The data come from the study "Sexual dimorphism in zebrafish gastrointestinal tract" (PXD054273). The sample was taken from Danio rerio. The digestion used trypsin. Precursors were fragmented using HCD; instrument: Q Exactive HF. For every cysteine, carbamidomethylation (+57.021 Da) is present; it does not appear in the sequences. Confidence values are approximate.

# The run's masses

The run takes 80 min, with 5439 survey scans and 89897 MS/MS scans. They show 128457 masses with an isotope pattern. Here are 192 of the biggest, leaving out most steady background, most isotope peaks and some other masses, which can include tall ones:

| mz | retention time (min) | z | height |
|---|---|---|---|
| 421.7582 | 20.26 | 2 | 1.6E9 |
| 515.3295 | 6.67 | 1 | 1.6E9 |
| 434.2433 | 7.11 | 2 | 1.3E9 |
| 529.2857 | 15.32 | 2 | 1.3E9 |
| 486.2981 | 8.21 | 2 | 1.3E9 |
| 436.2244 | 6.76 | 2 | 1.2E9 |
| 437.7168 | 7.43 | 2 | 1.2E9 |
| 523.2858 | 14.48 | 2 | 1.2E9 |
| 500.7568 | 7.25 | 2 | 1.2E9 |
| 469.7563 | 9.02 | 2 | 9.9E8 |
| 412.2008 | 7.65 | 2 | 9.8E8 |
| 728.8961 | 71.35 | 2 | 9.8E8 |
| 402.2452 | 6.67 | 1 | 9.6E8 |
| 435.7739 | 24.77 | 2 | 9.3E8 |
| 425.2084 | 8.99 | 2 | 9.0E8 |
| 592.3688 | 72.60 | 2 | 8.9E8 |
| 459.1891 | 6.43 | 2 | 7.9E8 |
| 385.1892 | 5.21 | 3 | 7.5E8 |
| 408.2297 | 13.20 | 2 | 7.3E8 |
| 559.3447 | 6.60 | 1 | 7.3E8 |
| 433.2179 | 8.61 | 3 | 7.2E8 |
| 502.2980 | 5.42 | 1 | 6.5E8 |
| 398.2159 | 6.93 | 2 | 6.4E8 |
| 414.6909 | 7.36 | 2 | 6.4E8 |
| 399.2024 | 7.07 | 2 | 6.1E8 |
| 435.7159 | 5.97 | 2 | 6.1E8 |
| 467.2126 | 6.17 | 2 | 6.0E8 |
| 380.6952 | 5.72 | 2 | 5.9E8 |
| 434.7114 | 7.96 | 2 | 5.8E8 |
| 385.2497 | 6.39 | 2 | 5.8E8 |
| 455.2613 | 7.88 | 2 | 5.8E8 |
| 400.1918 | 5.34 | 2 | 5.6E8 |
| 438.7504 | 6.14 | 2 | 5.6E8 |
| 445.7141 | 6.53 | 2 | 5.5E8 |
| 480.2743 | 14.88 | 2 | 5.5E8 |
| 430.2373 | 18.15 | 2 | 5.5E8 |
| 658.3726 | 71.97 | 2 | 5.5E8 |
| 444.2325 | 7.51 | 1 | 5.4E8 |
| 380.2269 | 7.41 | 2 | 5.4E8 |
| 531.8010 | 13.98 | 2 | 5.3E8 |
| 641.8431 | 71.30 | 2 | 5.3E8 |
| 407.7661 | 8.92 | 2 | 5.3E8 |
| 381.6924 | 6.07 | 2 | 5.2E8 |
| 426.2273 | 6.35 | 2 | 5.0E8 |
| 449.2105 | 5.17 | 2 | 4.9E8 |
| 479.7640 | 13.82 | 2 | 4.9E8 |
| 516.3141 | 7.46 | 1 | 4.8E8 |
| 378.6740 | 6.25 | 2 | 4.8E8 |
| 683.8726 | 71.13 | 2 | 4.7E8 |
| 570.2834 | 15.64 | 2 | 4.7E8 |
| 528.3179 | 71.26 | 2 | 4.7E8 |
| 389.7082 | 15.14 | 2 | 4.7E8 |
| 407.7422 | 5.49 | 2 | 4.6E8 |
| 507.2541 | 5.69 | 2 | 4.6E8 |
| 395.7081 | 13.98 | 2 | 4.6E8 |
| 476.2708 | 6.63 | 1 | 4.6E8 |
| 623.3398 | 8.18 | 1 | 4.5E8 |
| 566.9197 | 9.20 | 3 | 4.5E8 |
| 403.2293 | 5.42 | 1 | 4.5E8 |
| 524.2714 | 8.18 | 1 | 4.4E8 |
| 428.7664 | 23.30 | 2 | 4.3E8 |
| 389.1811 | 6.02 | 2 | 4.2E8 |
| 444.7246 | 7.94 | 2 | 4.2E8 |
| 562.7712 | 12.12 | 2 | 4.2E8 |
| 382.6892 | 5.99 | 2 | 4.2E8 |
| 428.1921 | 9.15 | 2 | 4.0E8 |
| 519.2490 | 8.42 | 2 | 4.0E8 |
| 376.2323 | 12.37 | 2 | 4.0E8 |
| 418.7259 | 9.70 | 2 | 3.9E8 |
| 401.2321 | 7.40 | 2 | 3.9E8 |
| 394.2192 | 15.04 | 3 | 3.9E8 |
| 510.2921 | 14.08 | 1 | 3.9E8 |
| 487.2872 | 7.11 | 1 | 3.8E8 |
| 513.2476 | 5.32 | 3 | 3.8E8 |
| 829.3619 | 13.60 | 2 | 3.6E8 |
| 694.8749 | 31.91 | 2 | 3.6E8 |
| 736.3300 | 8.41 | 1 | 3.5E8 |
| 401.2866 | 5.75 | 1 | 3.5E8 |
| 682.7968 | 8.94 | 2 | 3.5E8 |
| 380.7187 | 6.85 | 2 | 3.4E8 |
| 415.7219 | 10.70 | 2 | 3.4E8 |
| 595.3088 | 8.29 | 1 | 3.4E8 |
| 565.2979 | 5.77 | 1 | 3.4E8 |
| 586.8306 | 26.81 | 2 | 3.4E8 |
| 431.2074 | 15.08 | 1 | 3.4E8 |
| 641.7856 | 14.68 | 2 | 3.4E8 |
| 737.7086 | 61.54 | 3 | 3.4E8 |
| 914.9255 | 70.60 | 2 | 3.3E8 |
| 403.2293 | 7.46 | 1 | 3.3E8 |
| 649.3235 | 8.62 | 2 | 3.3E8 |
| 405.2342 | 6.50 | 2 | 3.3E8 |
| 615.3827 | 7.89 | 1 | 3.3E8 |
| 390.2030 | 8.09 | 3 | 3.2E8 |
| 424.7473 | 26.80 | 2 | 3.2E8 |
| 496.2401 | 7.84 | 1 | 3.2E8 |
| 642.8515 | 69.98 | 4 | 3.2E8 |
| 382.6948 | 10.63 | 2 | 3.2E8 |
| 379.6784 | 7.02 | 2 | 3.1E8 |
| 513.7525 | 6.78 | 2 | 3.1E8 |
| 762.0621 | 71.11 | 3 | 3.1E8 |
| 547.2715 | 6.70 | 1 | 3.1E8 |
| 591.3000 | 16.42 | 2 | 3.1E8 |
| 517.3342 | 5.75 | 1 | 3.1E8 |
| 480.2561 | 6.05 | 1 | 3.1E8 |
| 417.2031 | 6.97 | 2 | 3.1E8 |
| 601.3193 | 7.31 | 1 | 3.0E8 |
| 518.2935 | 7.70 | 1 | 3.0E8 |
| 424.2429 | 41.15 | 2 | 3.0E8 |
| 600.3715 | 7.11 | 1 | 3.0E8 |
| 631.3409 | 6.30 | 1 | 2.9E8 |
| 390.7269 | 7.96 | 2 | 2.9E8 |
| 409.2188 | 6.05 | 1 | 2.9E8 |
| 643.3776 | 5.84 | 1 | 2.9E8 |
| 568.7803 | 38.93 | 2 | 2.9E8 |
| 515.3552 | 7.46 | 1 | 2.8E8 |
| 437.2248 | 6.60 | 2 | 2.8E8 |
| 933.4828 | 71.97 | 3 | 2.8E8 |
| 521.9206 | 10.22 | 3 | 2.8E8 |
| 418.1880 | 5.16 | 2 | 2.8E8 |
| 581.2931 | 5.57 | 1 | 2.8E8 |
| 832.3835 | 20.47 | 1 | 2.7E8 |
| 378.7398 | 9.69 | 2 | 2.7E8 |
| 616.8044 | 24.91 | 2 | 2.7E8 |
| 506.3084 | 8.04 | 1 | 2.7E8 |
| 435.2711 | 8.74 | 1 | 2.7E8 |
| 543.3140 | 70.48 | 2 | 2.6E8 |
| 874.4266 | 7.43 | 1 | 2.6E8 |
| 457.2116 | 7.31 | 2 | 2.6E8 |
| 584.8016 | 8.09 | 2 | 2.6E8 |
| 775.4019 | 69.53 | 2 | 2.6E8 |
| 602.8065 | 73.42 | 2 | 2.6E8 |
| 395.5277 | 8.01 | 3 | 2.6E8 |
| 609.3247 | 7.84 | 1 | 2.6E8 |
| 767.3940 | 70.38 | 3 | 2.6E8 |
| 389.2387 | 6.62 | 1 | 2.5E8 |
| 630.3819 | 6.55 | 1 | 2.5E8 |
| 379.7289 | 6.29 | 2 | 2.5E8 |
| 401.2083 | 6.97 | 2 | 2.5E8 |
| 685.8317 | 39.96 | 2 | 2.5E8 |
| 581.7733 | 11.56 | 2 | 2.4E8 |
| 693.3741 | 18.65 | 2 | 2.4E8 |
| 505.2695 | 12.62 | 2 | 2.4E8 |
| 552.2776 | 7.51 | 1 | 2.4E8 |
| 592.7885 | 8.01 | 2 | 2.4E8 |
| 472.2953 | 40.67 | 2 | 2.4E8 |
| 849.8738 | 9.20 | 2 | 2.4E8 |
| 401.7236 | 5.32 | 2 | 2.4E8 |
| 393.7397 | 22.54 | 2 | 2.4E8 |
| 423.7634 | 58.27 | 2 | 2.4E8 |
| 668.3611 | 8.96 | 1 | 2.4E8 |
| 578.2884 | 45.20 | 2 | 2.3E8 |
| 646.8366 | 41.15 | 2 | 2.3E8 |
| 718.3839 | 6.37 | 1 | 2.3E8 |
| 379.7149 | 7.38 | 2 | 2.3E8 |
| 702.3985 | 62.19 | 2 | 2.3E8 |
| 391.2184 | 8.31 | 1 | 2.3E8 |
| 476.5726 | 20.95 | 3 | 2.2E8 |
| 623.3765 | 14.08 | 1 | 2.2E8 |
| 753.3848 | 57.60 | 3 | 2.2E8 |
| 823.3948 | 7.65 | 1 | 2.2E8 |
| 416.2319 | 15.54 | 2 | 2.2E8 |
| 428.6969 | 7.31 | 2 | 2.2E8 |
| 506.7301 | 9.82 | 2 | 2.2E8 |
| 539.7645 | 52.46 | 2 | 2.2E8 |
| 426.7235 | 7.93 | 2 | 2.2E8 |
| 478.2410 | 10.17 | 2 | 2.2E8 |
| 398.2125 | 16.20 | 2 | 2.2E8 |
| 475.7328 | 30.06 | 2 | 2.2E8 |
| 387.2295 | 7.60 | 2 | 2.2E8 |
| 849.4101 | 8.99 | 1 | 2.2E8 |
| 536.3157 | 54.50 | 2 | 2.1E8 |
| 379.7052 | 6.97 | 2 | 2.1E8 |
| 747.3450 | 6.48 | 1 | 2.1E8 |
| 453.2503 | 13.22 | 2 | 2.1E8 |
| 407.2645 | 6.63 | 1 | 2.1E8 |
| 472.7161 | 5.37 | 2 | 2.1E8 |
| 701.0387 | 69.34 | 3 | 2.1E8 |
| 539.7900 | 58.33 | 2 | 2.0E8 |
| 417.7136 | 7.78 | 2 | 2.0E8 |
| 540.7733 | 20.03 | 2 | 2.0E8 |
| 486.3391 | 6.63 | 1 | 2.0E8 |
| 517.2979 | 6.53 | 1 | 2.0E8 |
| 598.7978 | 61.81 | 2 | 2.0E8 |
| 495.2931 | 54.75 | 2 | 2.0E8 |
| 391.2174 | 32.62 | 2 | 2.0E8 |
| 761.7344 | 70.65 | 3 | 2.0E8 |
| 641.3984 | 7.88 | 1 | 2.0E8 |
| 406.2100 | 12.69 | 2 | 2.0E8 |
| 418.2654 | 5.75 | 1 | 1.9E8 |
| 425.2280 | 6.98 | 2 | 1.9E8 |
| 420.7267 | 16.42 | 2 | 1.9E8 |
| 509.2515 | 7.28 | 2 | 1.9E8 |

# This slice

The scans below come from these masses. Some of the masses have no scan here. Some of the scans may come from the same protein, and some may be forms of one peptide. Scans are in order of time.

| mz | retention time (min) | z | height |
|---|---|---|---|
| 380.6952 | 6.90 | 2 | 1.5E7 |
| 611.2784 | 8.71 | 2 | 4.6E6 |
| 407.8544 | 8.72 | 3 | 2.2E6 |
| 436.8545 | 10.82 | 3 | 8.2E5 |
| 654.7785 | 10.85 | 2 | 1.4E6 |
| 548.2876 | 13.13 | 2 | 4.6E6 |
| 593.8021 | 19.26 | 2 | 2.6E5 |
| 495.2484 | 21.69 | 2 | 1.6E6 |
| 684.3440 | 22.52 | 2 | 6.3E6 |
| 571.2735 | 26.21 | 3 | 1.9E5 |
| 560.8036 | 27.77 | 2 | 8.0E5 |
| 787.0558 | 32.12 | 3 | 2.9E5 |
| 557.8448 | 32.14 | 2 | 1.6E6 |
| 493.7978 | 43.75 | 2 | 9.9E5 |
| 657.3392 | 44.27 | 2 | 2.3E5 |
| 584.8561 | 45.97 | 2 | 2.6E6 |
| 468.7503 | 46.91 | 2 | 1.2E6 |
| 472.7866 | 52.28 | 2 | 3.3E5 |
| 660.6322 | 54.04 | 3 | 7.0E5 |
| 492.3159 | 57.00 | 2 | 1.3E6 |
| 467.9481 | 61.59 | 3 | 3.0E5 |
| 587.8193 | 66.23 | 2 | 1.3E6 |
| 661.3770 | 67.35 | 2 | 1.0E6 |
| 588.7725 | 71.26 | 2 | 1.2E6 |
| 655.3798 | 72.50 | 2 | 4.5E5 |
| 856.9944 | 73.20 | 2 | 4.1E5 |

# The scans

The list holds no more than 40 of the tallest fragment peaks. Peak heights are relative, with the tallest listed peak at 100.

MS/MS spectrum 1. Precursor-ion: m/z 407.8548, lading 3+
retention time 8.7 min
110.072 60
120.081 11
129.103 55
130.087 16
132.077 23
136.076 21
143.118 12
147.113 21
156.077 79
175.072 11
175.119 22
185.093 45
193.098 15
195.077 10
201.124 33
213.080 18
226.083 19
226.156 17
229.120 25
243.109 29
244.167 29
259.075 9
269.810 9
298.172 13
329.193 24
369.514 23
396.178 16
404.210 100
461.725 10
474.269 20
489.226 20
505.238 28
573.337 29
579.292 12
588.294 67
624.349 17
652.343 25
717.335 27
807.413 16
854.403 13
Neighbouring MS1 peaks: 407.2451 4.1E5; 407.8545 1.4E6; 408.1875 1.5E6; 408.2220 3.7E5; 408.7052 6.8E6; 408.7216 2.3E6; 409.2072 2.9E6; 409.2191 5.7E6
Top hit: DPSDPDRPSVH (prob. 99%)
Protein: Kynureninase (kynu, A0A0R4IQY2)
Identified fragments:
110.072 60 (Imm-H)
120.081 11 (?)
129.103 55 (?)
130.087 16 (?)
132.077 23 (?)
136.076 21 (?)
143.118 12 (?)
147.113 21 (?)
156.077 79 (y1)
175.072 11 (?)
175.119 22 (?)
185.093 45 (a2)
193.098 15 (?)
195.077 10 (b2-H2O)
201.124 33 (?)
213.080 18 (?)
226.083 19 (?)
226.156 17 (?)
229.120 25 (?)
243.109 29 (?)
244.167 29 (?)
259.075 9 (?)
269.810 9 (?)
298.172 13 (y5++)
329.193 24 (?)
369.514 23 (y10+++)
396.178 16 (?)
404.210 100 (y7++)
461.725 10 (y8++)
474.269 20 (?)
489.226 20 (?)
505.238 28 (y9++)
573.337 29 (?)
579.292 12 (?)
588.294 67 (?)
624.349 17 (?)
652.343 25 (internal PDRPSV)
717.335 27 (?)
807.413 16 (y7)
854.403 13 (?)

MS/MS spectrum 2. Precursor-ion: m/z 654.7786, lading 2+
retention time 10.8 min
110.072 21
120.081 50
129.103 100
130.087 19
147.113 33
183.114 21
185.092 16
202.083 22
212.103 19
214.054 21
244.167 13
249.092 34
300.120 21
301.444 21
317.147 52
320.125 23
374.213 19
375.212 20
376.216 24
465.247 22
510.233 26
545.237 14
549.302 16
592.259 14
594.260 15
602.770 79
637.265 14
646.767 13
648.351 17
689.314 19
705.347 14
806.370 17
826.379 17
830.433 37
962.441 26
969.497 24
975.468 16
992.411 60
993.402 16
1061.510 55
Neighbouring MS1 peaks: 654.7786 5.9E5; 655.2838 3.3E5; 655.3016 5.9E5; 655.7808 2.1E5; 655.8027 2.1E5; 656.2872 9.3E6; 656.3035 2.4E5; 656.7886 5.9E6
Top hit: FGDYHKEDPNS (prob. 99%)
Protein: Protein transport protein Sec23A (sec23a, Q7SZE5)
Identified fragments:
110.072 21 (Imm-H)
120.081 50 (Imm-F)
129.103 100 (?)
130.087 19 (?)
147.113 33 (?)
183.114 21 (?)
185.092 16 (?)
202.083 22 (y2-H2O)
212.103 19 (?)
214.054 21 (?)
244.167 13 (?)
249.092 34 (?)
300.120 21 (y3-NH3)
301.444 21 (?)
317.147 52 (y3)
320.125 23 (b3)
374.213 19 (?)
375.212 20 (?)
376.216 24 (?)
465.247 22 (?)
510.233 26 (internal HKED)
545.237 14 (b9++)
549.302 16 (?)
592.259 14 (?)
594.260 15 (?)
602.770 79 (?)
637.265 14 (?)
646.767 13 (?)
648.351 17 (?)
689.314 19 (y6)
705.347 14 (?)
806.370 17 (?)
826.379 17 (y7)
830.433 37 (?)
962.441 26 (?)
969.497 24 (?)
975.468 16 (?)
992.411 60 (b8)
993.402 16 (?)
1061.510 55 (?)

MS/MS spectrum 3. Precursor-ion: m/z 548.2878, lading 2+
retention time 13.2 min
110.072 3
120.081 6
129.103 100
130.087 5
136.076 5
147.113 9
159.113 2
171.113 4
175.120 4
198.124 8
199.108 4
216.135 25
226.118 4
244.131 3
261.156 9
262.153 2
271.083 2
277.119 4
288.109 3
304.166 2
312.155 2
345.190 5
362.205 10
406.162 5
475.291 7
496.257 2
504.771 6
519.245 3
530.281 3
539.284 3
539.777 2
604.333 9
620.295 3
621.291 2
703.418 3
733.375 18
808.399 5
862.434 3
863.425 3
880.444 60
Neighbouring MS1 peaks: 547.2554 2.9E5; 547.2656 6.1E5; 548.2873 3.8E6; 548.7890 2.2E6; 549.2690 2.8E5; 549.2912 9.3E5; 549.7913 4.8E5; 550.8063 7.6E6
Top hit: SKFEELTNK (prob. 99%)
Protein: Poly [ADP-ribose] polymerase (parp3, Q7ZVB0)
Identified fragments:
110.072 3 (?)
120.081 6 (Imm-F)
129.103 100 (y1-H2O)
130.087 5 (y1-NH3)
136.076 5 (?)
147.113 9 (y1)
159.113 2 (?)
171.113 4 (?)
175.120 4 (?)
198.124 8 (b2-H2O)
199.108 4 (b2-NH3)
216.135 25 (b2)
226.118 4 (?)
244.131 3 (y2-NH3)
261.156 9 (y2)
262.153 2 (?)
271.083 2 (?)
277.119 4 (internal FE)
288.109 3 (?)
304.166 2 (?)
312.155 2 (?)
345.190 5 (b3-H2O)
362.205 10 (y3)
406.162 5 (internal FEE)
475.291 7 (y4)
496.257 2 (y8-NH3++)
504.771 6 (y8++)
519.245 3 (internal FEEL)
530.281 3 (?)
539.284 3 (precursor-H2O++)
539.777 2 (precursor-NH3++)
604.333 9 (y5)
620.295 3 (?)
621.291 2 (b5)
703.418 3 (?)
733.375 18 (y6)
808.399 5 (?)
862.434 3 (y7-H2O)
863.425 3 (y7-NH3)
880.444 60 (y7)

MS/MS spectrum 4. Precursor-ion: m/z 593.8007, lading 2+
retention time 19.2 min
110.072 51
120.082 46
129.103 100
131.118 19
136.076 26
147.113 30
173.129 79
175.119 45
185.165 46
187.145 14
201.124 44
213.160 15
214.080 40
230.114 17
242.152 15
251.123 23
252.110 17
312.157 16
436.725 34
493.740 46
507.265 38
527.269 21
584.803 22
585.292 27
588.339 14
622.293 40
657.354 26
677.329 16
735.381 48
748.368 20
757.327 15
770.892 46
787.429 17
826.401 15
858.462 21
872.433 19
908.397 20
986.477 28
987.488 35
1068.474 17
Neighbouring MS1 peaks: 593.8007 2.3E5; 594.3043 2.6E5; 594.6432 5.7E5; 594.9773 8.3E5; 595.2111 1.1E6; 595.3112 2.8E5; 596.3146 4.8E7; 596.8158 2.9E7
Top hit: SINHLDGFQR (prob. 99%)
Protein: Phosphatidylinositol-3-phosphatase SAC1-B (sacm1lb, A1L244)
Identified fragments:
110.072 51 (Imm-H)
120.082 46 (Imm-F)
129.103 100 (?)
131.118 19 (?)
136.076 26 (?)
147.113 30 (?)
173.129 79 (a2)
175.119 45 (y1)
185.165 46 (?)
187.145 14 (?)
201.124 44 (b2)
213.160 15 (?)
214.080 40 (?)
230.114 17 (?)
242.152 15 (?)
251.123 23 (?)
252.110 17 (internal NH)
312.157 16 (?)
436.725 34 (y7++)
493.740 46 (y8++)
507.265 38 (y4)
527.269 21 (?)
584.803 22 (precursor-H2O++)
585.292 27 (precursor-NH3++)
588.339 14 (?)
622.293 40 (y5)
657.354 26 (?)
677.329 16 (?)
735.381 48 (y6)
748.368 20 (?)
757.327 15 (?)
770.892 46 (?)
787.429 17 (?)
826.401 15 (?)
858.462 21 (?)
872.433 19 (y7)
908.397 20 (?)
986.477 28 (y8)
987.488 35 (?)
1068.474 17 (?)

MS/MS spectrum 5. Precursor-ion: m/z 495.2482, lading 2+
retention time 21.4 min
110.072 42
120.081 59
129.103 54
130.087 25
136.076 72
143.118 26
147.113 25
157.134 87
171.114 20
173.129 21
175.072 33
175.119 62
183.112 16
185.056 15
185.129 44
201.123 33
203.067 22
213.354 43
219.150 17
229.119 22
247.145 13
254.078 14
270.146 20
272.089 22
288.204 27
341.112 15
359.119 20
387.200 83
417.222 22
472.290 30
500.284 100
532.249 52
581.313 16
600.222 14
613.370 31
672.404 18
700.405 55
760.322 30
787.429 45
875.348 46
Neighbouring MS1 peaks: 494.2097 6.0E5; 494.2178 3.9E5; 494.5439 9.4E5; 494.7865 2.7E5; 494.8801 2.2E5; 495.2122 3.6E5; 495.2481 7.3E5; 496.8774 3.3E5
Top hit: DSSSILPDR (prob. 99%)
Protein: Protein transport protein Sec23A (sec23a, Q7SZE5)
Identified fragments:
110.072 42 (?)
120.081 59 (?)
129.103 54 (?)
130.087 25 (?)
136.076 72 (?)
143.118 26 (?)
147.113 25 (?)
157.134 87 (?)
171.114 20 (?)
173.129 21 (?)
175.072 33 (a2)
175.119 62 (y1)
183.112 16 (?)
185.056 15 (b2-H2O)
185.129 44 (?)
201.123 33 (?)
203.067 22 (b2)
213.354 43 (?)
219.150 17 (?)
229.119 22 (?)
247.145 13 (?)
254.078 14 (?)
270.146 20 (?)
272.089 22 (b3-H2O)
288.204 27 (?)
341.112 15 (?)
359.119 20 (b4-H2O)
387.200 83 (y3)
417.222 22 (?)
472.290 30 (?)
500.284 100 (y4)
532.249 52 (?)
581.313 16 (?)
600.222 14 (?)
613.370 31 (y5)
672.404 18 (?)
700.405 55 (y6)
760.322 30 (?)
787.429 45 (y7)
875.348 46 (?)

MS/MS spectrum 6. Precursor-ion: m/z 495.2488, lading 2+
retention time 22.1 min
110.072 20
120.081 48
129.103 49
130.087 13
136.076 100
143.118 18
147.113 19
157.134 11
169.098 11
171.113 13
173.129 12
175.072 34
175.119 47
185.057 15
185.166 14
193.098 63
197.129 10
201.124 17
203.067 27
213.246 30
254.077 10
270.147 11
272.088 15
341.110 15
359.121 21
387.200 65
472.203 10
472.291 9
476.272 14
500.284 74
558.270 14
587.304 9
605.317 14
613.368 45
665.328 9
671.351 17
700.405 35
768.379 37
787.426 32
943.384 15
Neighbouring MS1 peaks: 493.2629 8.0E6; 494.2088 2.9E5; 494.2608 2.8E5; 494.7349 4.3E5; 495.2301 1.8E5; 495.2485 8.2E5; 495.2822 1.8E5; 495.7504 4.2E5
The same precursor as scan 5. The peaks in common include scan 5's b2, y1, y3, y4, y5, y6 and y7.
Top hit: DSSSILPDR (prob. 99%)
Protein: Protein transport protein Sec23A (sec23a, Q7SZE5)
Identified fragments:
110.072 20 (?)
120.081 48 (?)
129.103 49 (?)
130.087 13 (?)
136.076 100 (?)
143.118 18 (?)
147.113 19 (?)
157.134 11 (?)
169.098 11 (?)
171.113 13 (?)
173.129 12 (internal SI-CO)
175.072 34 (a2)
175.119 47 (y1)
185.057 15 (b2-H2O)
185.166 14 (?)
193.098 63 (?)
197.129 10 (?)
201.124 17 (internal SI)
203.067 27 (b2)
213.246 30 (?)
254.077 10 (?)
270.147 11 (?)
272.088 15 (b3-H2O)
341.110 15 (?)
359.121 21 (b4-H2O)
387.200 65 (y3)
472.203 10 (b5-H2O)
472.291 9 (?)
476.272 14 (?)
500.284 74 (y4)
558.270 14 (?)
587.304 9 (?)
605.317 14 (?)
613.368 45 (y5)
665.328 9 (?)
671.351 17 (?)
700.405 35 (y6)
768.379 37 (?)
787.426 32 (y7)
943.384 15 (?)

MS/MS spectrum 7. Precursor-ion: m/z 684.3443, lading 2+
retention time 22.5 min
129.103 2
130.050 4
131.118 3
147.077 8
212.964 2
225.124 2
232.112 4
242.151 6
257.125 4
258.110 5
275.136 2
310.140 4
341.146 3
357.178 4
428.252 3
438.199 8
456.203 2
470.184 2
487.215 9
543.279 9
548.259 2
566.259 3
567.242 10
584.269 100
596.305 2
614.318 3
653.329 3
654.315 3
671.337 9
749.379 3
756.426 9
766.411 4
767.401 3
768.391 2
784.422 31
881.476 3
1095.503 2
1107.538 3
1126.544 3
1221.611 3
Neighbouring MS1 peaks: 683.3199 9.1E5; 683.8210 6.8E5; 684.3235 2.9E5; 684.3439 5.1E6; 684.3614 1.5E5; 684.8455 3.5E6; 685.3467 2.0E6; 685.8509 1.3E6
Top hit: IQDKEGIPPDQQ (prob. 99%)
Protein: Ubiquitin-ribosomal protein eL40 fusion protein (uba52, Q3B7P7)
Identified fragments:
129.103 2 (?)
130.050 4 (y1-NH3)
131.118 3 (?)
147.077 8 (y1)
212.964 2 (?)
225.124 2 (b2-NH3)
232.112 4 (?)
242.151 6 (b2)
257.125 4 (y2-H2O)
258.110 5 (y2-NH3)
275.136 2 (y2)
310.140 4 (internal PPD)
341.146 3 (internal PDQ)
357.178 4 (b3)
428.252 3 (internal KEGI)
438.199 8 (internal PPDQ)
456.203 2 (?)
470.184 2 (?)
487.215 9 (y4)
543.279 9 (?)
548.259 2 (?)
566.259 3 (y5-H2O)
567.242 10 (y5-NH3)
584.269 100 (y5)
596.305 2 (b5-H2O)
614.318 3 (b5)
653.329 3 (b6-H2O)
654.315 3 (b6-NH3)
671.337 9 (b6)
749.379 3 (?)
756.426 9 (a7)
766.411 4 (b7-H2O)
767.401 3 (b7-NH3)
768.391 2 (?)
784.422 31 (b7)
881.476 3 (b8)
1095.503 2 (?)
1107.538 3 (?)
1126.544 3 (y10)
1221.611 3 (b11)

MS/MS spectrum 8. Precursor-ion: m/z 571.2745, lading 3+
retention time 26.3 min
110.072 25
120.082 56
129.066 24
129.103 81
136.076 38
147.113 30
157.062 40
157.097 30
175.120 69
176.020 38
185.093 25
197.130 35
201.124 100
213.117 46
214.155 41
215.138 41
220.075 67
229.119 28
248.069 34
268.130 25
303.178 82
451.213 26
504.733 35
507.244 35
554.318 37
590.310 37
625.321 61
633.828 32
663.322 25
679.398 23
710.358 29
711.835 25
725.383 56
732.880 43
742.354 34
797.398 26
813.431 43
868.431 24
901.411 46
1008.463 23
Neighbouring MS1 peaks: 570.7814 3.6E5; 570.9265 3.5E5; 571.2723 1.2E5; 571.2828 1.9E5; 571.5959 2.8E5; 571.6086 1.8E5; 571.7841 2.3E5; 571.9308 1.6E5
Top hit: CSPTSPTLAEHLDQR (prob. 99%)
Protein: Kynureninase (kynu, A0A0R4IQY2)
Identified fragments:
110.072 25 (Imm-H)
120.082 56 (?)
129.066 24 (?)
129.103 81 (?)
136.076 38 (?)
147.113 30 (?)
157.062 40 (?)
157.097 30 (?)
175.120 69 (y1)
176.020 38 (?)
185.093 25 (?)
197.130 35 (?)
201.124 100 (?)
213.117 46 (?)
214.155 41 (?)
215.138 41 (?)
220.075 67 (a2)
229.119 28 (?)
248.069 34 (b2)
268.130 25 (?)
303.178 82 (y2)
451.213 26 (?)
504.733 35 (?)
507.244 35 (?)
554.318 37 (?)
590.310 37 (y10++)
625.321 61 (y11-NH3++)
633.828 32 (y11++)
663.322 25 (?)
679.398 23 (?)
710.358 29 (?)
711.835 25 (?)
725.383 56 (?)
732.880 43 (y13++)
742.354 34 (?)
797.398 26 (y6)
813.431 43 (?)
868.431 24 (y7)
901.411 46 (?)
1008.463 23 (?)

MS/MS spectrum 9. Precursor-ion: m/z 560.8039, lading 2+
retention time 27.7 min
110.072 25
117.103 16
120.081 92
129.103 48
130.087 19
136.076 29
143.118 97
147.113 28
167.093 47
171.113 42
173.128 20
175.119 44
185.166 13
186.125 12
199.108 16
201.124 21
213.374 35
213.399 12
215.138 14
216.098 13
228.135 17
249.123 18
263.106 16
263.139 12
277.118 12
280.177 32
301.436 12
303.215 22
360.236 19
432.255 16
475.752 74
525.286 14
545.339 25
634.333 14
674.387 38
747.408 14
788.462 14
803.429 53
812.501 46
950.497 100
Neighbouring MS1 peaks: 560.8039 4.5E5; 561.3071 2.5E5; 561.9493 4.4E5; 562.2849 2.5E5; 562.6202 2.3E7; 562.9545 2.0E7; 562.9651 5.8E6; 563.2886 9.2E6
Top hit: AVFEELEKR (prob. 99%)
Protein: Kynureninase (kynu, A0A0R4IQY2)
Identified fragments:
110.072 25 (?)
117.103 16 (?)
120.081 92 (Imm-F)
129.103 48 (?)
130.087 19 (?)
136.076 29 (?)
143.118 97 (a2)
147.113 28 (?)
167.093 47 (?)
171.113 42 (b2)
173.128 20 (?)
175.119 44 (y1)
185.166 13 (?)
186.125 12 (?)
199.108 16 (?)
201.124 21 (?)
213.374 35 (?)
213.399 12 (?)
215.138 14 (?)
216.098 13 (?)
228.135 17 (?)
249.123 18 (internal FE-CO)
263.106 16 (?)
263.139 12 (?)
277.118 12 (internal FE)
280.177 32 (?)
301.436 12 (?)
303.215 22 (y2)
360.236 19 (?)
432.255 16 (y3)
475.752 74 (y7++)
525.286 14 (y8++)
545.339 25 (y4)
634.333 14 (?)
674.387 38 (y5)
747.408 14 (?)
788.462 14 (?)
803.429 53 (y6)
812.501 46 (?)
950.497 100 (y7)

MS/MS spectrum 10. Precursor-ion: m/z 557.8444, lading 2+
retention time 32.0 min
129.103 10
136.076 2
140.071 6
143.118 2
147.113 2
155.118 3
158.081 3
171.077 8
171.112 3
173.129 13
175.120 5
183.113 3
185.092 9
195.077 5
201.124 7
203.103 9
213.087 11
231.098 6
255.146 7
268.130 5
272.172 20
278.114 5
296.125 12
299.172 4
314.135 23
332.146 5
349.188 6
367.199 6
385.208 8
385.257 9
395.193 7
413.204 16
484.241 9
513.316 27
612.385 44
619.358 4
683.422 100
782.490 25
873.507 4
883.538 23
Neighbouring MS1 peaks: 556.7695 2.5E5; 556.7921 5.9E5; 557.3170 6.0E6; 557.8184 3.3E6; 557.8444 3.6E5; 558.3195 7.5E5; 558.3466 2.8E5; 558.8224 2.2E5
Top hit: KIDIQVASLK (prob. 40%) or none of these (prob. 60%)
Protein: Coiled-coil domain-containing 90B (ccdc90b, F1QGC9), if the peptide is right
Identified fragments:
129.103 10 (y1-H2O)
136.076 2 (?)
140.071 6 (?)
143.118 2 (?)
147.113 2 (y1)
155.118 3 (?)
158.081 3 (?)
171.077 8 (?)
171.112 3 (?)
173.129 13 (?)
175.120 5 (?)
183.113 3 (?)
185.092 9 (?)
195.077 5 (?)
201.124 7 (?)
203.103 9 (?)
213.087 11 (?)
231.098 6 (?)
255.146 7 (?)
268.130 5 (?)
272.172 20 (?)
278.114 5 (?)
296.125 12 (?)
299.172 4 (?)
314.135 23 (?)
332.146 5 (?)
349.188 6 (?)
367.199 6 (?)
385.208 8 (?)
385.257 9 (?)
395.193 7 (?)
413.204 16 (?)
484.241 9 (?)
513.316 27 (?)
612.385 44 (?)
619.358 4 (?)
683.422 100 (?)
782.490 25 (?)
873.507 4 (y8)
883.538 23 (?)
Looks chimeric with: ETTVAVQIPR [z=2] - y1 175.120, b2 231.098, y2 272.172, b3 332.146, y3 385.257, y4 513.316, y5 612.385, y6 683.422, y7 782.490, y8 883.538

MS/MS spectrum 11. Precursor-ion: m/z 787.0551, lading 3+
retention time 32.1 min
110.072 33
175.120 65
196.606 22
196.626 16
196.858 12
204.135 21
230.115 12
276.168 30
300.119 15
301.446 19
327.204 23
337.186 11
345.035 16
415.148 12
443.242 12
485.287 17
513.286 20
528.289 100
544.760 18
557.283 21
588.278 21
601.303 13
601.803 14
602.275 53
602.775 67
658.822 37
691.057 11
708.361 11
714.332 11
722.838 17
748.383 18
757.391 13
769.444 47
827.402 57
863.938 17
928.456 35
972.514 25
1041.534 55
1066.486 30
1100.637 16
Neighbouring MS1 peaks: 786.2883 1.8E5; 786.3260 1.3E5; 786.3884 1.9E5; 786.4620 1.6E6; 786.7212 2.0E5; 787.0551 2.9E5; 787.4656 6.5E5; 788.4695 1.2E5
Top hit: DPSDPDRPSVHIITPSDPQQR via the M+2 peak (prob. 90%)
Protein: Kynureninase (kynu, A0A0R4IQY2)
Identified fragments:
110.072 33 (Imm-H)
175.120 65 (y1)
196.606 22 (?)
196.626 16 (?)
196.858 12 (?)
204.135 21 (?)
230.115 12 (?)
276.168 30 (?)
300.119 15 (b3)
301.446 19 (?)
327.204 23 (?)
337.186 11 (?)
345.035 16 (?)
415.148 12 (b4)
443.242 12 (?)
485.287 17 (?)
513.286 20 (?)
528.289 100 (y4)
544.760 18 (?)
557.283 21 (?)
588.278 21 (?)
601.303 13 (?)
601.803 14 (?)
602.275 53 (b11++)
602.775 67 (b11++ iso1)
658.822 37 (b12++)
691.057 11 (?)
708.361 11 (?)
714.332 11 (?)
722.838 17 (?)
748.383 18 (?)
757.391 13 (?)
769.444 47 (?)
827.402 57 (y7)
863.938 17 (?)
928.456 35 (y8)
972.514 25 (?)
1041.534 55 (y9)
1066.486 30 (b10)
1100.637 16 (?)

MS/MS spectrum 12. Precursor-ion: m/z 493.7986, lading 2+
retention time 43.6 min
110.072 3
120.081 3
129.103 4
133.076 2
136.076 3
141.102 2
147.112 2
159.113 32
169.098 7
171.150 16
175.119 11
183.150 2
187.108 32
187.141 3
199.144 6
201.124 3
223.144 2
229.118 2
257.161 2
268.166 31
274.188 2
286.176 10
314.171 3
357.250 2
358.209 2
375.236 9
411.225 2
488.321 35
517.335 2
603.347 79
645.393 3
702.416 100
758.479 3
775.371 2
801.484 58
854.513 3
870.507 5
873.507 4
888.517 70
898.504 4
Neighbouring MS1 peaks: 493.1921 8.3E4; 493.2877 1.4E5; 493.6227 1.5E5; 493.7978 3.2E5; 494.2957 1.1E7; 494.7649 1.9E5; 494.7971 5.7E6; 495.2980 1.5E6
Top hit: IDIQVASLK (prob. 90%)
Protein: Coiled-coil domain-containing 90B (ccdc90b, F1QGC9)
Identified fragments:
110.072 3 (?)
120.081 3 (?)
129.103 4 (y1-H2O)
133.076 2 (?)
136.076 3 (?)
141.102 2 (?)
147.112 2 (y1)
159.113 32 (?)
169.098 7 (?)
171.150 16 (?)
175.119 11 (?)
183.150 2 (?)
187.108 32 (?)
187.141 3 (?)
199.144 6 (?)
201.124 3 (a2)
223.144 2 (?)
229.118 2 (b2)
257.161 2 (?)
268.166 31 (?)
274.188 2 (?)
286.176 10 (?)
314.171 3 (?)
357.250 2 (?)
358.209 2 (?)
375.236 9 (?)
411.225 2 (?)
488.321 35 (?)
517.335 2 (y5)
603.347 79 (?)
645.393 3 (y6)
702.416 100 (?)
758.479 3 (y7)
775.371 2 (?)
801.484 58 (?)
854.513 3 (?)
870.507 5 (?)
873.507 4 (y8)
888.517 70 (?)
898.504 4 (?)

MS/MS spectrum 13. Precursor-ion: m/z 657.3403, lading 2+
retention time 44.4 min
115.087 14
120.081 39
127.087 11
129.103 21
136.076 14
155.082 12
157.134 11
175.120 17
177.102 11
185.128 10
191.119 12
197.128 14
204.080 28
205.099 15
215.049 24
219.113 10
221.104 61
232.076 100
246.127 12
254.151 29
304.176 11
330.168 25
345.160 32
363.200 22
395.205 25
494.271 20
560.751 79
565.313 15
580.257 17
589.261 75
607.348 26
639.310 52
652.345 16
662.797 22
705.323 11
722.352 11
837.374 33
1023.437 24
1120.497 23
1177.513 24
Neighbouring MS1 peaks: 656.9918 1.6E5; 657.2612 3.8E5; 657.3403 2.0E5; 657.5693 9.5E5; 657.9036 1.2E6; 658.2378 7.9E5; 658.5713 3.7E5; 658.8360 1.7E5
Top hit: unassigned

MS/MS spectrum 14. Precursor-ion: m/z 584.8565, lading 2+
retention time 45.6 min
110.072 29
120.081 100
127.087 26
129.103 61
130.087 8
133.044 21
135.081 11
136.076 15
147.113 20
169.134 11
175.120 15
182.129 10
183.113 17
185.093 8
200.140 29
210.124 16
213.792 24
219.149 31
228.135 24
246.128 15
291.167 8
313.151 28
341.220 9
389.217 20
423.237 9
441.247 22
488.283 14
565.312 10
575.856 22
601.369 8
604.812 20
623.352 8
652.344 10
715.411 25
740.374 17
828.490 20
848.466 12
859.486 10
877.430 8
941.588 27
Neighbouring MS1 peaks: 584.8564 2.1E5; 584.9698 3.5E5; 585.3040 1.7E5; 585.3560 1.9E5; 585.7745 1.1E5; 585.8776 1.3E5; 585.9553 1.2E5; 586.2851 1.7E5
Top hit: QVILNLVNQK (prob. 99%)
Protein: Phosphatidylinositol-3-phosphatase SAC1-B (sacm1lb, A1L244) (or a close relative)
Identified fragments:
110.072 29 (?)
120.081 100 (?)
127.087 26 (?)
129.103 61 (y1-H2O)
130.087 8 (y1-NH3)
133.044 21 (?)
135.081 11 (?)
136.076 15 (?)
147.113 20 (y1)
169.134 11 (?)
175.120 15 (?)
182.129 10 (?)
183.113 17 (?)
185.093 8 (?)
200.140 29 (a2)
210.124 16 (b2-H2O)
213.792 24 (?)
219.149 31 (?)
228.135 24 (b2)
246.128 15 (?)
291.167 8 (?)
313.151 28 (?)
341.220 9 (b3)
389.217 20 (y3)
423.237 9 (?)
441.247 22 (internal NLVN)
488.283 14 (y4)
565.312 10 (?)
575.856 22 (precursor-H2O++)
601.369 8 (y5)
604.812 20 (?)
623.352 8 (?)
652.344 10 (?)
715.411 25 (y6)
740.374 17 (?)
828.490 20 (y7)
848.466 12 (?)
859.486 10 (?)
877.430 8 (?)
941.588 27 (y8)

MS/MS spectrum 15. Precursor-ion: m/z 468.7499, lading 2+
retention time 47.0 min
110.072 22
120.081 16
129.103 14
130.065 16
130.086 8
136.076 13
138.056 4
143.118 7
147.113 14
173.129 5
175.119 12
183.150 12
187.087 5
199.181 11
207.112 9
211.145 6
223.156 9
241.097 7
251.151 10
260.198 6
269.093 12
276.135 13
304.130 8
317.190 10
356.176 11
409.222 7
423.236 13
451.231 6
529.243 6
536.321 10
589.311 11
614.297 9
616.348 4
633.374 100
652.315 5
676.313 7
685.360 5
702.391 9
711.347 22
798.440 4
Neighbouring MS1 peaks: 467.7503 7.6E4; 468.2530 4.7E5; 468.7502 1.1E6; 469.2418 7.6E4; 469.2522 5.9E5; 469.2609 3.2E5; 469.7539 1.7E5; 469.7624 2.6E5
Top hit: AYIVEWR (prob. 65%) or none of these (prob. 35%)
Protein: Cullin-5 (cul5a, F1REN0), if the peptide is right
Identified fragments:
110.072 22 (?)
120.081 16 (?)
129.103 14 (?)
130.065 16 (?)
130.086 8 (?)
136.076 13 (Imm-Y)
138.056 4 (?)
143.118 7 (?)
147.113 14 (?)
173.129 5 (?)
175.119 12 (y1)
183.150 12 (?)
187.087 5 (?)
199.181 11 (?)
207.112 9 (a2)
211.145 6 (?)
223.156 9 (?)
241.097 7 (?)
251.151 10 (?)
260.198 6 (?)
269.093 12 (?)
276.135 13 (?)
304.130 8 (?)
317.190 10 (?)
356.176 11 (?)
409.222 7 (?)
423.236 13 (?)
451.231 6 (?)
529.243 6 (?)
536.321 10 (?)
589.311 11 (y4)
614.297 9 (?)
616.348 4 (?)
633.374 100 (?)
652.315 5 (?)
676.313 7 (?)
685.360 5 (y5-NH3)
702.391 9 (y5)
711.347 22 (?)
798.440 4 (?)

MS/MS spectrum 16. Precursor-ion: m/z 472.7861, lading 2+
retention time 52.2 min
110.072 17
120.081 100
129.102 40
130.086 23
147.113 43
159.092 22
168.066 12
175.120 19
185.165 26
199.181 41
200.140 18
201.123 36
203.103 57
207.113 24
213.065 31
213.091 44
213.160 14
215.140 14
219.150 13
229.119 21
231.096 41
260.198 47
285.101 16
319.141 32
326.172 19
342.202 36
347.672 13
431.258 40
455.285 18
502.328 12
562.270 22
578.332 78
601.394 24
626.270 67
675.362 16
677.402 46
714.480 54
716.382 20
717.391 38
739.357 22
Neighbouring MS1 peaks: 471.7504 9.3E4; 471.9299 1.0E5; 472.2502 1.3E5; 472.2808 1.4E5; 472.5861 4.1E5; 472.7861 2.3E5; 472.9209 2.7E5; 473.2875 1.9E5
Top hit: TELVEILK (prob. 95%) or TEIVELLK (prob. 5%)
I/L variants: identical fragment masses.
Protein: Cullin-5 (cul5a, F1REN0)
Identified fragments under the best match:
110.072 17 (?)
120.081 100 (?)
129.102 40 (y1-H2O)
130.086 23 (y1-NH3)
147.113 43 (y1)
159.092 22 (?)
168.066 12 (?)
175.120 19 (?)
185.165 26 (?)
199.181 41 (?)
200.140 18 (?)
201.123 36 (?)
203.103 57 (a2)
207.113 24 (?)
213.065 31 (?)
213.091 44 (b2-H2O)
213.160 14 (?)
215.140 14 (?)
219.150 13 (?)
229.119 21 (?)
231.096 41 (b2)
260.198 47 (y2)
285.101 16 (?)
319.141 32 (?)
326.172 19 (b3-H2O)
342.202 36 (internal ELV)
347.672 13 (?)
431.258 40 (?)
455.285 18 (internal LVEI)
502.328 12 (y4)
562.270 22 (?)
578.332 78 (?)
601.394 24 (y5)
626.270 67 (?)
675.362 16 (?)
677.402 46 (?)
714.480 54 (y6)
716.382 20 (?)
717.391 38 (?)
739.357 22 (?)

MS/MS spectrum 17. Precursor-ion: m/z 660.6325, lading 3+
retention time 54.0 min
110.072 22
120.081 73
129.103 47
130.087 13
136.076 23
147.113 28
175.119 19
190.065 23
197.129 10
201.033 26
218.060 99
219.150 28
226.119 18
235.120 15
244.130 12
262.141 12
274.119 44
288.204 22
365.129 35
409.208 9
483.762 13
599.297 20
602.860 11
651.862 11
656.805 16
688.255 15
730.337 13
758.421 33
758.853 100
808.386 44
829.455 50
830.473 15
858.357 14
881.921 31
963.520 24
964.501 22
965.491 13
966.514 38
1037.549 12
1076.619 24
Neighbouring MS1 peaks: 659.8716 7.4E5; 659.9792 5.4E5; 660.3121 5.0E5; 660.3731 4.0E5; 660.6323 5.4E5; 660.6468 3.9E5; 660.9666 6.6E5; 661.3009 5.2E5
Top hit: GCFVGFDCAHAVGNAELR (prob. 99%)
Protein: Kynureninase (kynu, A0A0R4IQY2)
Identified fragments:
110.072 22 (Imm-H)
120.081 73 (Imm-F)
129.103 47 (?)
130.087 13 (?)
136.076 23 (?)
147.113 28 (?)
175.119 19 (y1)
190.065 23 (a2)
197.129 10 (?)
201.033 26 (?)
218.060 99 (b2)
219.150 28 (?)
226.119 18 (?)
235.120 15 (?)
244.130 12 (?)
262.141 12 (?)
274.119 44 (?)
288.204 22 (y2)
365.129 35 (b3)
409.208 9 (?)
483.762 13 (y9++)
599.297 20 (y11++)
602.860 11 (?)
651.862 11 (?)
656.805 16 (y12++)
688.255 15 (?)
730.337 13 (y13++)
758.421 33 (y7)
758.853 100 (y14++)
808.386 44 (y15++)
829.455 50 (y8)
830.473 15 (?)
858.357 14 (?)
881.921 31 (y16++)
963.520 24 (?)
964.501 22 (?)
965.491 13 (?)
966.514 38 (y9)
1037.549 12 (y10)
1076.619 24 (?)

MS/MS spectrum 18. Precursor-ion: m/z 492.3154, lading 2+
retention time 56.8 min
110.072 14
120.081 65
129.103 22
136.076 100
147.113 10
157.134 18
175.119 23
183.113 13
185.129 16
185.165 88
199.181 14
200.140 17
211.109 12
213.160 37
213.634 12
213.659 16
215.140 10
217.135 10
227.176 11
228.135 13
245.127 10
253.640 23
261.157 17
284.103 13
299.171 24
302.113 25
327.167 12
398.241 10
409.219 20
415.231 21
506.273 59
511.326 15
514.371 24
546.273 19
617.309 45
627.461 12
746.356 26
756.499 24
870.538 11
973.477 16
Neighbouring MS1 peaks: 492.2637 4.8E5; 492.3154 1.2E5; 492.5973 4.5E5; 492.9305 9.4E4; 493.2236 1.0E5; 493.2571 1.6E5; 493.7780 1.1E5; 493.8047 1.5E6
Top hit: LNEILLIR (prob. 90%)
Protein: PWP2 periodic tryptophan protein homolog (Yeast) (pwp2h, Q7ZUV4)
Identified fragments:
110.072 14 (?)
120.081 65 (?)
129.103 22 (?)
136.076 100 (?)
147.113 10 (?)
157.134 18 (?)
175.119 23 (y1)
183.113 13 (?)
185.129 16 (?)
185.165 88 (?)
199.181 14 (?)
200.140 17 (a2)
211.109 12 (b2-NH3)
213.160 37 (?)
213.634 12 (?)
213.659 16 (?)
215.140 10 (?)
217.135 10 (?)
227.176 11 (?)
228.135 13 (b2)
245.127 10 (?)
253.640 23 (?)
261.157 17 (?)
284.103 13 (?)
299.171 24 (?)
302.113 25 (?)
327.167 12 (?)
398.241 10 (?)
409.219 20 (?)
415.231 21 (?)
506.273 59 (?)
511.326 15 (?)
514.371 24 (y4)
546.273 19 (?)
617.309 45 (?)
627.461 12 (y5)
746.356 26 (?)
756.499 24 (y6)
870.538 11 (y7)
973.477 16 (?)

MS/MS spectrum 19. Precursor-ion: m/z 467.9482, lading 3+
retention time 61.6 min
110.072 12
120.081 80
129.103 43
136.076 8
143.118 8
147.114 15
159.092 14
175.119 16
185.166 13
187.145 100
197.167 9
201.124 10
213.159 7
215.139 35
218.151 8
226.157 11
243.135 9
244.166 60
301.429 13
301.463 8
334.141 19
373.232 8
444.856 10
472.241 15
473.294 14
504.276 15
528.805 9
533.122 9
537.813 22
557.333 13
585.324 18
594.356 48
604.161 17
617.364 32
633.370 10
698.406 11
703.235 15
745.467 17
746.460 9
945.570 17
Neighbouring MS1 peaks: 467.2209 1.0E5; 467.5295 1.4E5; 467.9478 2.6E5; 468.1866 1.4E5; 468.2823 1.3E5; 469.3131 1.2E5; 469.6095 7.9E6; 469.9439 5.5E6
Top hit: TLLESLKLETVR (prob. 99%)
Protein: Coiled-coil domain-containing 90B (ccdc90b, F1QGC9)
Identified fragments:
110.072 12 (?)
120.081 80 (?)
129.103 43 (?)
136.076 8 (?)
143.118 8 (?)
147.114 15 (?)
159.092 14 (?)
175.119 16 (y1)
185.166 13 (?)
187.145 100 (a2)
197.167 9 (?)
201.124 10 (internal SL)
213.159 7 (?)
215.139 35 (b2)
218.151 8 (?)
226.157 11 (?)
243.135 9 (internal LE)
244.166 60 (?)
301.429 13 (?)
301.463 8 (?)
334.141 19 (?)
373.232 8 (y6++)
444.856 10 (?)
472.241 15 (?)
473.294 14 (y8++)
504.276 15 (y4)
528.805 9 (y9-H2O++)
533.122 9 (?)
537.813 22 (y9++)
557.333 13 (?)
585.324 18 (?)
594.356 48 (y10++)
604.161 17 (?)
617.364 32 (y5)
633.370 10 (?)
698.406 11 (?)
703.235 15 (?)
745.467 17 (y6)
746.460 9 (?)
945.570 17 (y8)

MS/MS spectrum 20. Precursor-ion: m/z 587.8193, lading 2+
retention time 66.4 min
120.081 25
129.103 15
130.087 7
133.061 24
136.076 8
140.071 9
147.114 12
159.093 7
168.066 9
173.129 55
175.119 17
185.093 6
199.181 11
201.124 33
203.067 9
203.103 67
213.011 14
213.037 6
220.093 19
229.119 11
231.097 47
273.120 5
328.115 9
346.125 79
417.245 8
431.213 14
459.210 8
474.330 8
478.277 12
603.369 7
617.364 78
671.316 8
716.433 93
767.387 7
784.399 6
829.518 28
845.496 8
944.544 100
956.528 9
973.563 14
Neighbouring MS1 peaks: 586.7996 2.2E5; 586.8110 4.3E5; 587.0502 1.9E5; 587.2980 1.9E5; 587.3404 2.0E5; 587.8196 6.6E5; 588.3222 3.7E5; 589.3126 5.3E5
Top hit: TEDIVSLIER (prob. 99%)
Protein: Kynureninase (kynu, A0A0R4IQY2)
Identified fragments:
120.081 25 (?)
129.103 15 (?)
130.087 7 (?)
133.061 24 (?)
136.076 8 (?)
140.071 9 (?)
147.114 12 (?)
159.093 7 (?)
168.066 9 (?)
173.129 55 (?)
175.119 17 (y1)
185.093 6 (?)
199.181 11 (?)
201.124 33 (?)
203.067 9 (?)
203.103 67 (a2)
213.011 14 (?)
213.037 6 (?)
220.093 19 (?)
229.119 11 (internal DI)
231.097 47 (b2)
273.120 5 (?)
328.115 9 (b3-H2O)
346.125 79 (b3)
417.245 8 (y3)
431.213 14 (a4)
459.210 8 (b4)
474.330 8 (?)
478.277 12 (?)
603.369 7 (?)
617.364 78 (y5)
671.316 8 (?)
716.433 93 (y6)
767.387 7 (?)
784.399 6 (?)
829.518 28 (y7)
845.496 8 (?)
944.544 100 (y8)
956.528 9 (?)
973.563 14 (?)
Looks chimeric with: TVQELETLLK [z=2] - y1 147.114, b2 201.124, y4 474.330, y5 603.369, y7 845.496, y8 973.563

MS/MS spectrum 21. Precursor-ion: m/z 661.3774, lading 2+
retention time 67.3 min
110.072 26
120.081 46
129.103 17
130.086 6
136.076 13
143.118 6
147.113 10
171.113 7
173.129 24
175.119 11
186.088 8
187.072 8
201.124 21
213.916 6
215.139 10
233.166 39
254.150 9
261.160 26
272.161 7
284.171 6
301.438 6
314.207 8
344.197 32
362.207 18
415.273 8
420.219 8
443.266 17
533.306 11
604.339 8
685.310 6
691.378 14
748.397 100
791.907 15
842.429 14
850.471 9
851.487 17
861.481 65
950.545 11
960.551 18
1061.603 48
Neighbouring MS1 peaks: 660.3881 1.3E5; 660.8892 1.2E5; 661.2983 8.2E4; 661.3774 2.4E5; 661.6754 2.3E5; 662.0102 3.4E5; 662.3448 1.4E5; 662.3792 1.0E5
Top hit: FITVLGSALSASR (prob. 99%)
Protein: Kynureninase (kynu, A0A0R4IQY2)
Identified fragments:
110.072 26 (?)
120.081 46 (Imm-F)
129.103 17 (?)
130.086 6 (?)
136.076 13 (?)
143.118 6 (internal LG-CO)
147.113 10 (?)
171.113 7 (internal LG)
173.129 24 (internal TV-CO)
175.119 11 (y1)
186.088 8 (?)
187.072 8 (?)
201.124 21 (internal TV)
213.916 6 (?)
215.139 10 (internal IT)
233.166 39 (a2)
254.150 9 (internal SAL-H2O)
261.160 26 (b2)
272.161 7 (internal SAL)
284.171 6 (?)
301.438 6 (?)
314.207 8 (internal ITV)
344.197 32 (b3-H2O)
362.207 18 (b3)
415.273 8 (?)
420.219 8 (y4)
443.266 17 (b4-H2O)
533.306 11 (y5)
604.339 8 (y6)
685.310 6 (?)
691.378 14 (y7)
748.397 100 (y8)
791.907 15 (?)
842.429 14 (?)
850.471 9 (?)
851.487 17 (?)
861.481 65 (y9)
950.545 11 (?)
960.551 18 (y10)
1061.603 48 (y11)

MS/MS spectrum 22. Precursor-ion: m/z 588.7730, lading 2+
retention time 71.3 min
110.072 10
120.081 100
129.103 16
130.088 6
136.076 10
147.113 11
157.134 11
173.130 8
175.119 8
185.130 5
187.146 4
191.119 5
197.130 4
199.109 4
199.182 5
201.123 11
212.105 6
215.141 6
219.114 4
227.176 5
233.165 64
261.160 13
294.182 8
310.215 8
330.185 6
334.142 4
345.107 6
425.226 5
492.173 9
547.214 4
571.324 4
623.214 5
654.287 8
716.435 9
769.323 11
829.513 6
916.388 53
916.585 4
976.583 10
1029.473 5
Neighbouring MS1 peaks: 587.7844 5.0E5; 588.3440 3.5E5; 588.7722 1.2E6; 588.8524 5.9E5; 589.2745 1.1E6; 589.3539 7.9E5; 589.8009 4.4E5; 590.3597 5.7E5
Top hit: FIFDNDMFK (prob. 99%)
Protein: Poly [ADP-ribose] polymerase (parp3, Q7ZVB0)
Identified fragments:
110.072 10 (?)
120.081 100 (Imm-F)
129.103 16 (y1-H2O)
130.088 6 (y1-NH3)
136.076 10 (?)
147.113 11 (y1)
157.134 11 (?)
173.130 8 (?)
175.119 8 (?)
185.130 5 (?)
187.146 4 (?)
191.119 5 (?)
197.130 4 (?)
199.109 4 (?)
199.182 5 (?)
201.123 11 (?)
212.105 6 (?)
215.141 6 (?)
219.114 4 (?)
227.176 5 (?)
233.165 64 (a2)
261.160 13 (b2)
294.182 8 (y2)
310.215 8 (?)
330.185 6 (?)
334.142 4 (?)
345.107 6 (internal DND)
425.226 5 (y3)
492.173 9 (internal FDND)
547.214 4 (?)
571.324 4 (?)
623.214 5 (?)
654.287 8 (y5)
716.435 9 (?)
769.323 11 (y6)
829.513 6 (?)
916.388 53 (y7)
916.585 4 (?)
976.583 10 (?)
1029.473 5 (y8)

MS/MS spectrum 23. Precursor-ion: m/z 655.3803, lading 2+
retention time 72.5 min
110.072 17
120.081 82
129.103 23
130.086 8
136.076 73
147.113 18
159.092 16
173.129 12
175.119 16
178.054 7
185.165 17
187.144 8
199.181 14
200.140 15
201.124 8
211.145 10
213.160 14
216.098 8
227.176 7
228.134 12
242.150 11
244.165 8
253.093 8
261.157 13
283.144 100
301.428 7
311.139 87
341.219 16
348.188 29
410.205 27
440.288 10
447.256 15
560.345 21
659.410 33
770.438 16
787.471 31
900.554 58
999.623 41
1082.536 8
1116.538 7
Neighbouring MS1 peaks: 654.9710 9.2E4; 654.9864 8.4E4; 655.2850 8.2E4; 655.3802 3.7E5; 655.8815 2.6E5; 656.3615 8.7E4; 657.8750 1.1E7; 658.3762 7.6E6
Top hit: FYVIQVLVSGGK (prob. 99%)
Protein: Poly [ADP-ribose] polymerase (parp3, Q7ZVB0)
Identified fragments:
110.072 17 (?)
120.081 82 (Imm-F)
129.103 23 (y1-H2O)
130.086 8 (y1-NH3)
136.076 73 (Imm-Y)
147.113 18 (y1)
159.092 16 (?)
173.129 12 (?)
175.119 16 (?)
178.054 7 (?)
185.165 17 (internal VI-CO)
187.144 8 (?)
199.181 14 (?)
200.140 15 (internal QV-CO)
201.124 8 (?)
211.145 10 (?)
213.160 14 (internal VI)
216.098 8 (?)
227.176 7 (?)
228.134 12 (internal QV)
242.150 11 (internal IQ)
244.165 8 (?)
253.093 8 (?)
261.157 13 (y3)
283.144 100 (a2)
301.428 7 (?)
311.139 87 (b2)
341.219 16 (internal VIQ)
348.188 29 (y4)
410.205 27 (b3)
440.288 10 (internal VIQV)
447.256 15 (y5)
560.345 21 (y6)
659.410 33 (y7)
770.438 16 (y8-NH3)
787.471 31 (y8)
900.554 58 (y9)
999.623 41 (y10)
1082.536 8 (?)
1116.538 7 (?)

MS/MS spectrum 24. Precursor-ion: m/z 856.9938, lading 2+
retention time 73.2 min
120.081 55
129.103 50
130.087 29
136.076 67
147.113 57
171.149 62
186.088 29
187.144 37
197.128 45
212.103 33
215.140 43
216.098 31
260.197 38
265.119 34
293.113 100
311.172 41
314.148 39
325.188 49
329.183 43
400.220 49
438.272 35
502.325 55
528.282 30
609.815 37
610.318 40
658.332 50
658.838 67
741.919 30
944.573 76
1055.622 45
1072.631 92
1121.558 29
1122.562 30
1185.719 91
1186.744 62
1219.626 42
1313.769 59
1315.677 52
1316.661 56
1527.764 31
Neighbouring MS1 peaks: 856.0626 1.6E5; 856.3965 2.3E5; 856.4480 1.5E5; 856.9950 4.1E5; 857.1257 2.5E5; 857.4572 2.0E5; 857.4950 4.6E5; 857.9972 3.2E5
Compared with scan 16, this peptide measures about 768.42 Da heavier. Shared peaks include that scan's y1, y2 and y4.
Top hit: ITNAQLQTELVEILK (prob. 99%)
Protein: Cullin-5 (cul5a, F1REN0)
Identified fragments:
120.081 55 (?)
129.103 50 (y1-H2O)
130.087 29 (y1-NH3)
136.076 67 (?)
147.113 57 (y1)
171.149 62 (?)
186.088 29 (internal NA)
187.144 37 (a2)
197.128 45 (b2-H2O)
212.103 33 (?)
215.140 43 (b2)
216.098 31 (internal TN)
260.197 38 (y2)
265.119 34 (?)
293.113 100 (?)
311.172 41 (b3-H2O)
314.148 39 (internal NAQ)
325.188 49 (?)
329.183 43 (b3)
400.220 49 (b4)
438.272 35 (?)
502.325 55 (y4)
528.282 30 (b5)
609.815 37 (?)
610.318 40 (?)
658.332 50 (?)
658.838 67 (?)
741.919 30 (?)
944.573 76 (y8)
1055.622 45 (?)
1072.631 92 (y9)
1121.558 29 (?)
1122.562 30 (?)
1185.719 91 (y10)
1186.744 62 (?)
1219.626 42 (?)
1313.769 59 (y11)
1315.677 52 (?)
1316.661 56 (?)
1527.764 31 (?)

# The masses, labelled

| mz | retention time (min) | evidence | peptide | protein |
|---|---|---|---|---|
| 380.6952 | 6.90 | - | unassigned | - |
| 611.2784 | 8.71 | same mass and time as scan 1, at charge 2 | DPSDPDRPSVH | kynu |
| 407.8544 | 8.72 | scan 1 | DPSDPDRPSVH | kynu |
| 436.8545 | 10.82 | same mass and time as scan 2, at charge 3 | FGDYHKEDPNS | sec23a |
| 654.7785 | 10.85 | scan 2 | FGDYHKEDPNS | sec23a |
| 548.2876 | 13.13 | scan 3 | SKFEELTNK | parp3 |
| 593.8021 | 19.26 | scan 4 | SINHLDGFQR | sacm1lb |
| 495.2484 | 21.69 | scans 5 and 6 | DSSSILPDR | sec23a |
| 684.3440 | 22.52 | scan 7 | IQDKEGIPPDQQ | uba52 |
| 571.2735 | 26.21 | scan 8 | CSPTSPTLAEHLDQR | kynu |
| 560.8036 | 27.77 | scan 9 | AVFEELEKR | kynu |
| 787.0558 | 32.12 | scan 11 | DPSDPDRPSVHIITPSDPQQR via the M+2 peak | kynu |
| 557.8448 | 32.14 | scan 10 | KIDIQVASLK (only a guess) | ccdc90b, if the peptide is right |
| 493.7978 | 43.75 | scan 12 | IDIQVASLK | ccdc90b |
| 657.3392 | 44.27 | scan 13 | unassigned | - |
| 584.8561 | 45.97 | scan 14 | QVILNLVNQK | sacm1lb (or a close relative) |
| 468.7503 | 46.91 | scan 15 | AYIVEWR (uncertain) | cul5a, if the peptide is right |
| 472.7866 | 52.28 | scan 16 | TELVEILK | cul5a |
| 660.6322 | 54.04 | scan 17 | GCFVGFDCAHAVGNAELR | kynu |
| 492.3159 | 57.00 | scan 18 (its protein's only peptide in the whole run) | LNEILLIR | pwp2h (rests on one peptide) |
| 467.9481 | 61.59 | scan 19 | TLLESLKLETVR | ccdc90b |
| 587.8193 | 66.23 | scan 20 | TEDIVSLIER | kynu |
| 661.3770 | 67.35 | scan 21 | FITVLGSALSASR | kynu |
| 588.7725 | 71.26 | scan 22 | FIFDNDMFK | parp3 |
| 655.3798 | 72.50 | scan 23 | FYVIQVLVSGGK | parp3 |
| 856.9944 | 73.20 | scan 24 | ITNAQLQTELVEILK | cul5a |

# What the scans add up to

- Scans 1, 8, 9, 11, 17, 20 and 21: 7 peptides of Kynureninase (kynu, A0A0R4IQY2). These scans cover residues 14-28, 193-202, 236-253, 371-391, 405-413 and 442-454 of its 455 residues.
- Scans 2, 5 and 6: 2 peptides of Protein transport protein Sec23A (sec23a, Q7SZE5). These scans cover residues 557-567 and 638-646 of its 765 residues.
- Scans 3, 22 and 23: 3 peptides of Poly [ADP-ribose] polymerase (parp3, Q7ZVB0). These scans cover residues 83-94, 196-204 and 247-255 of its 531 residues.
- Scans 4 and 14: 2 peptides of Phosphatidylinositol-3-phosphatase SAC1-B (sacm1lb, A1L244). These scans cover residues 280-289 and 301-310 of its 586 residues. 1 of the peptides could also come from a close relative.
- Scans 12 and 19: 2 peptides of Coiled-coil domain-containing 90B (ccdc90b, F1QGC9). These scans cover residues 212-232 of its 253 residues. Scan 10 may belong here too.
- Scans 16 and 24: 2 peptides of Cullin-5 (cul5a, F1REN0). These scans cover residues 729-743 of its 780 residues. Scan 15 may belong here too.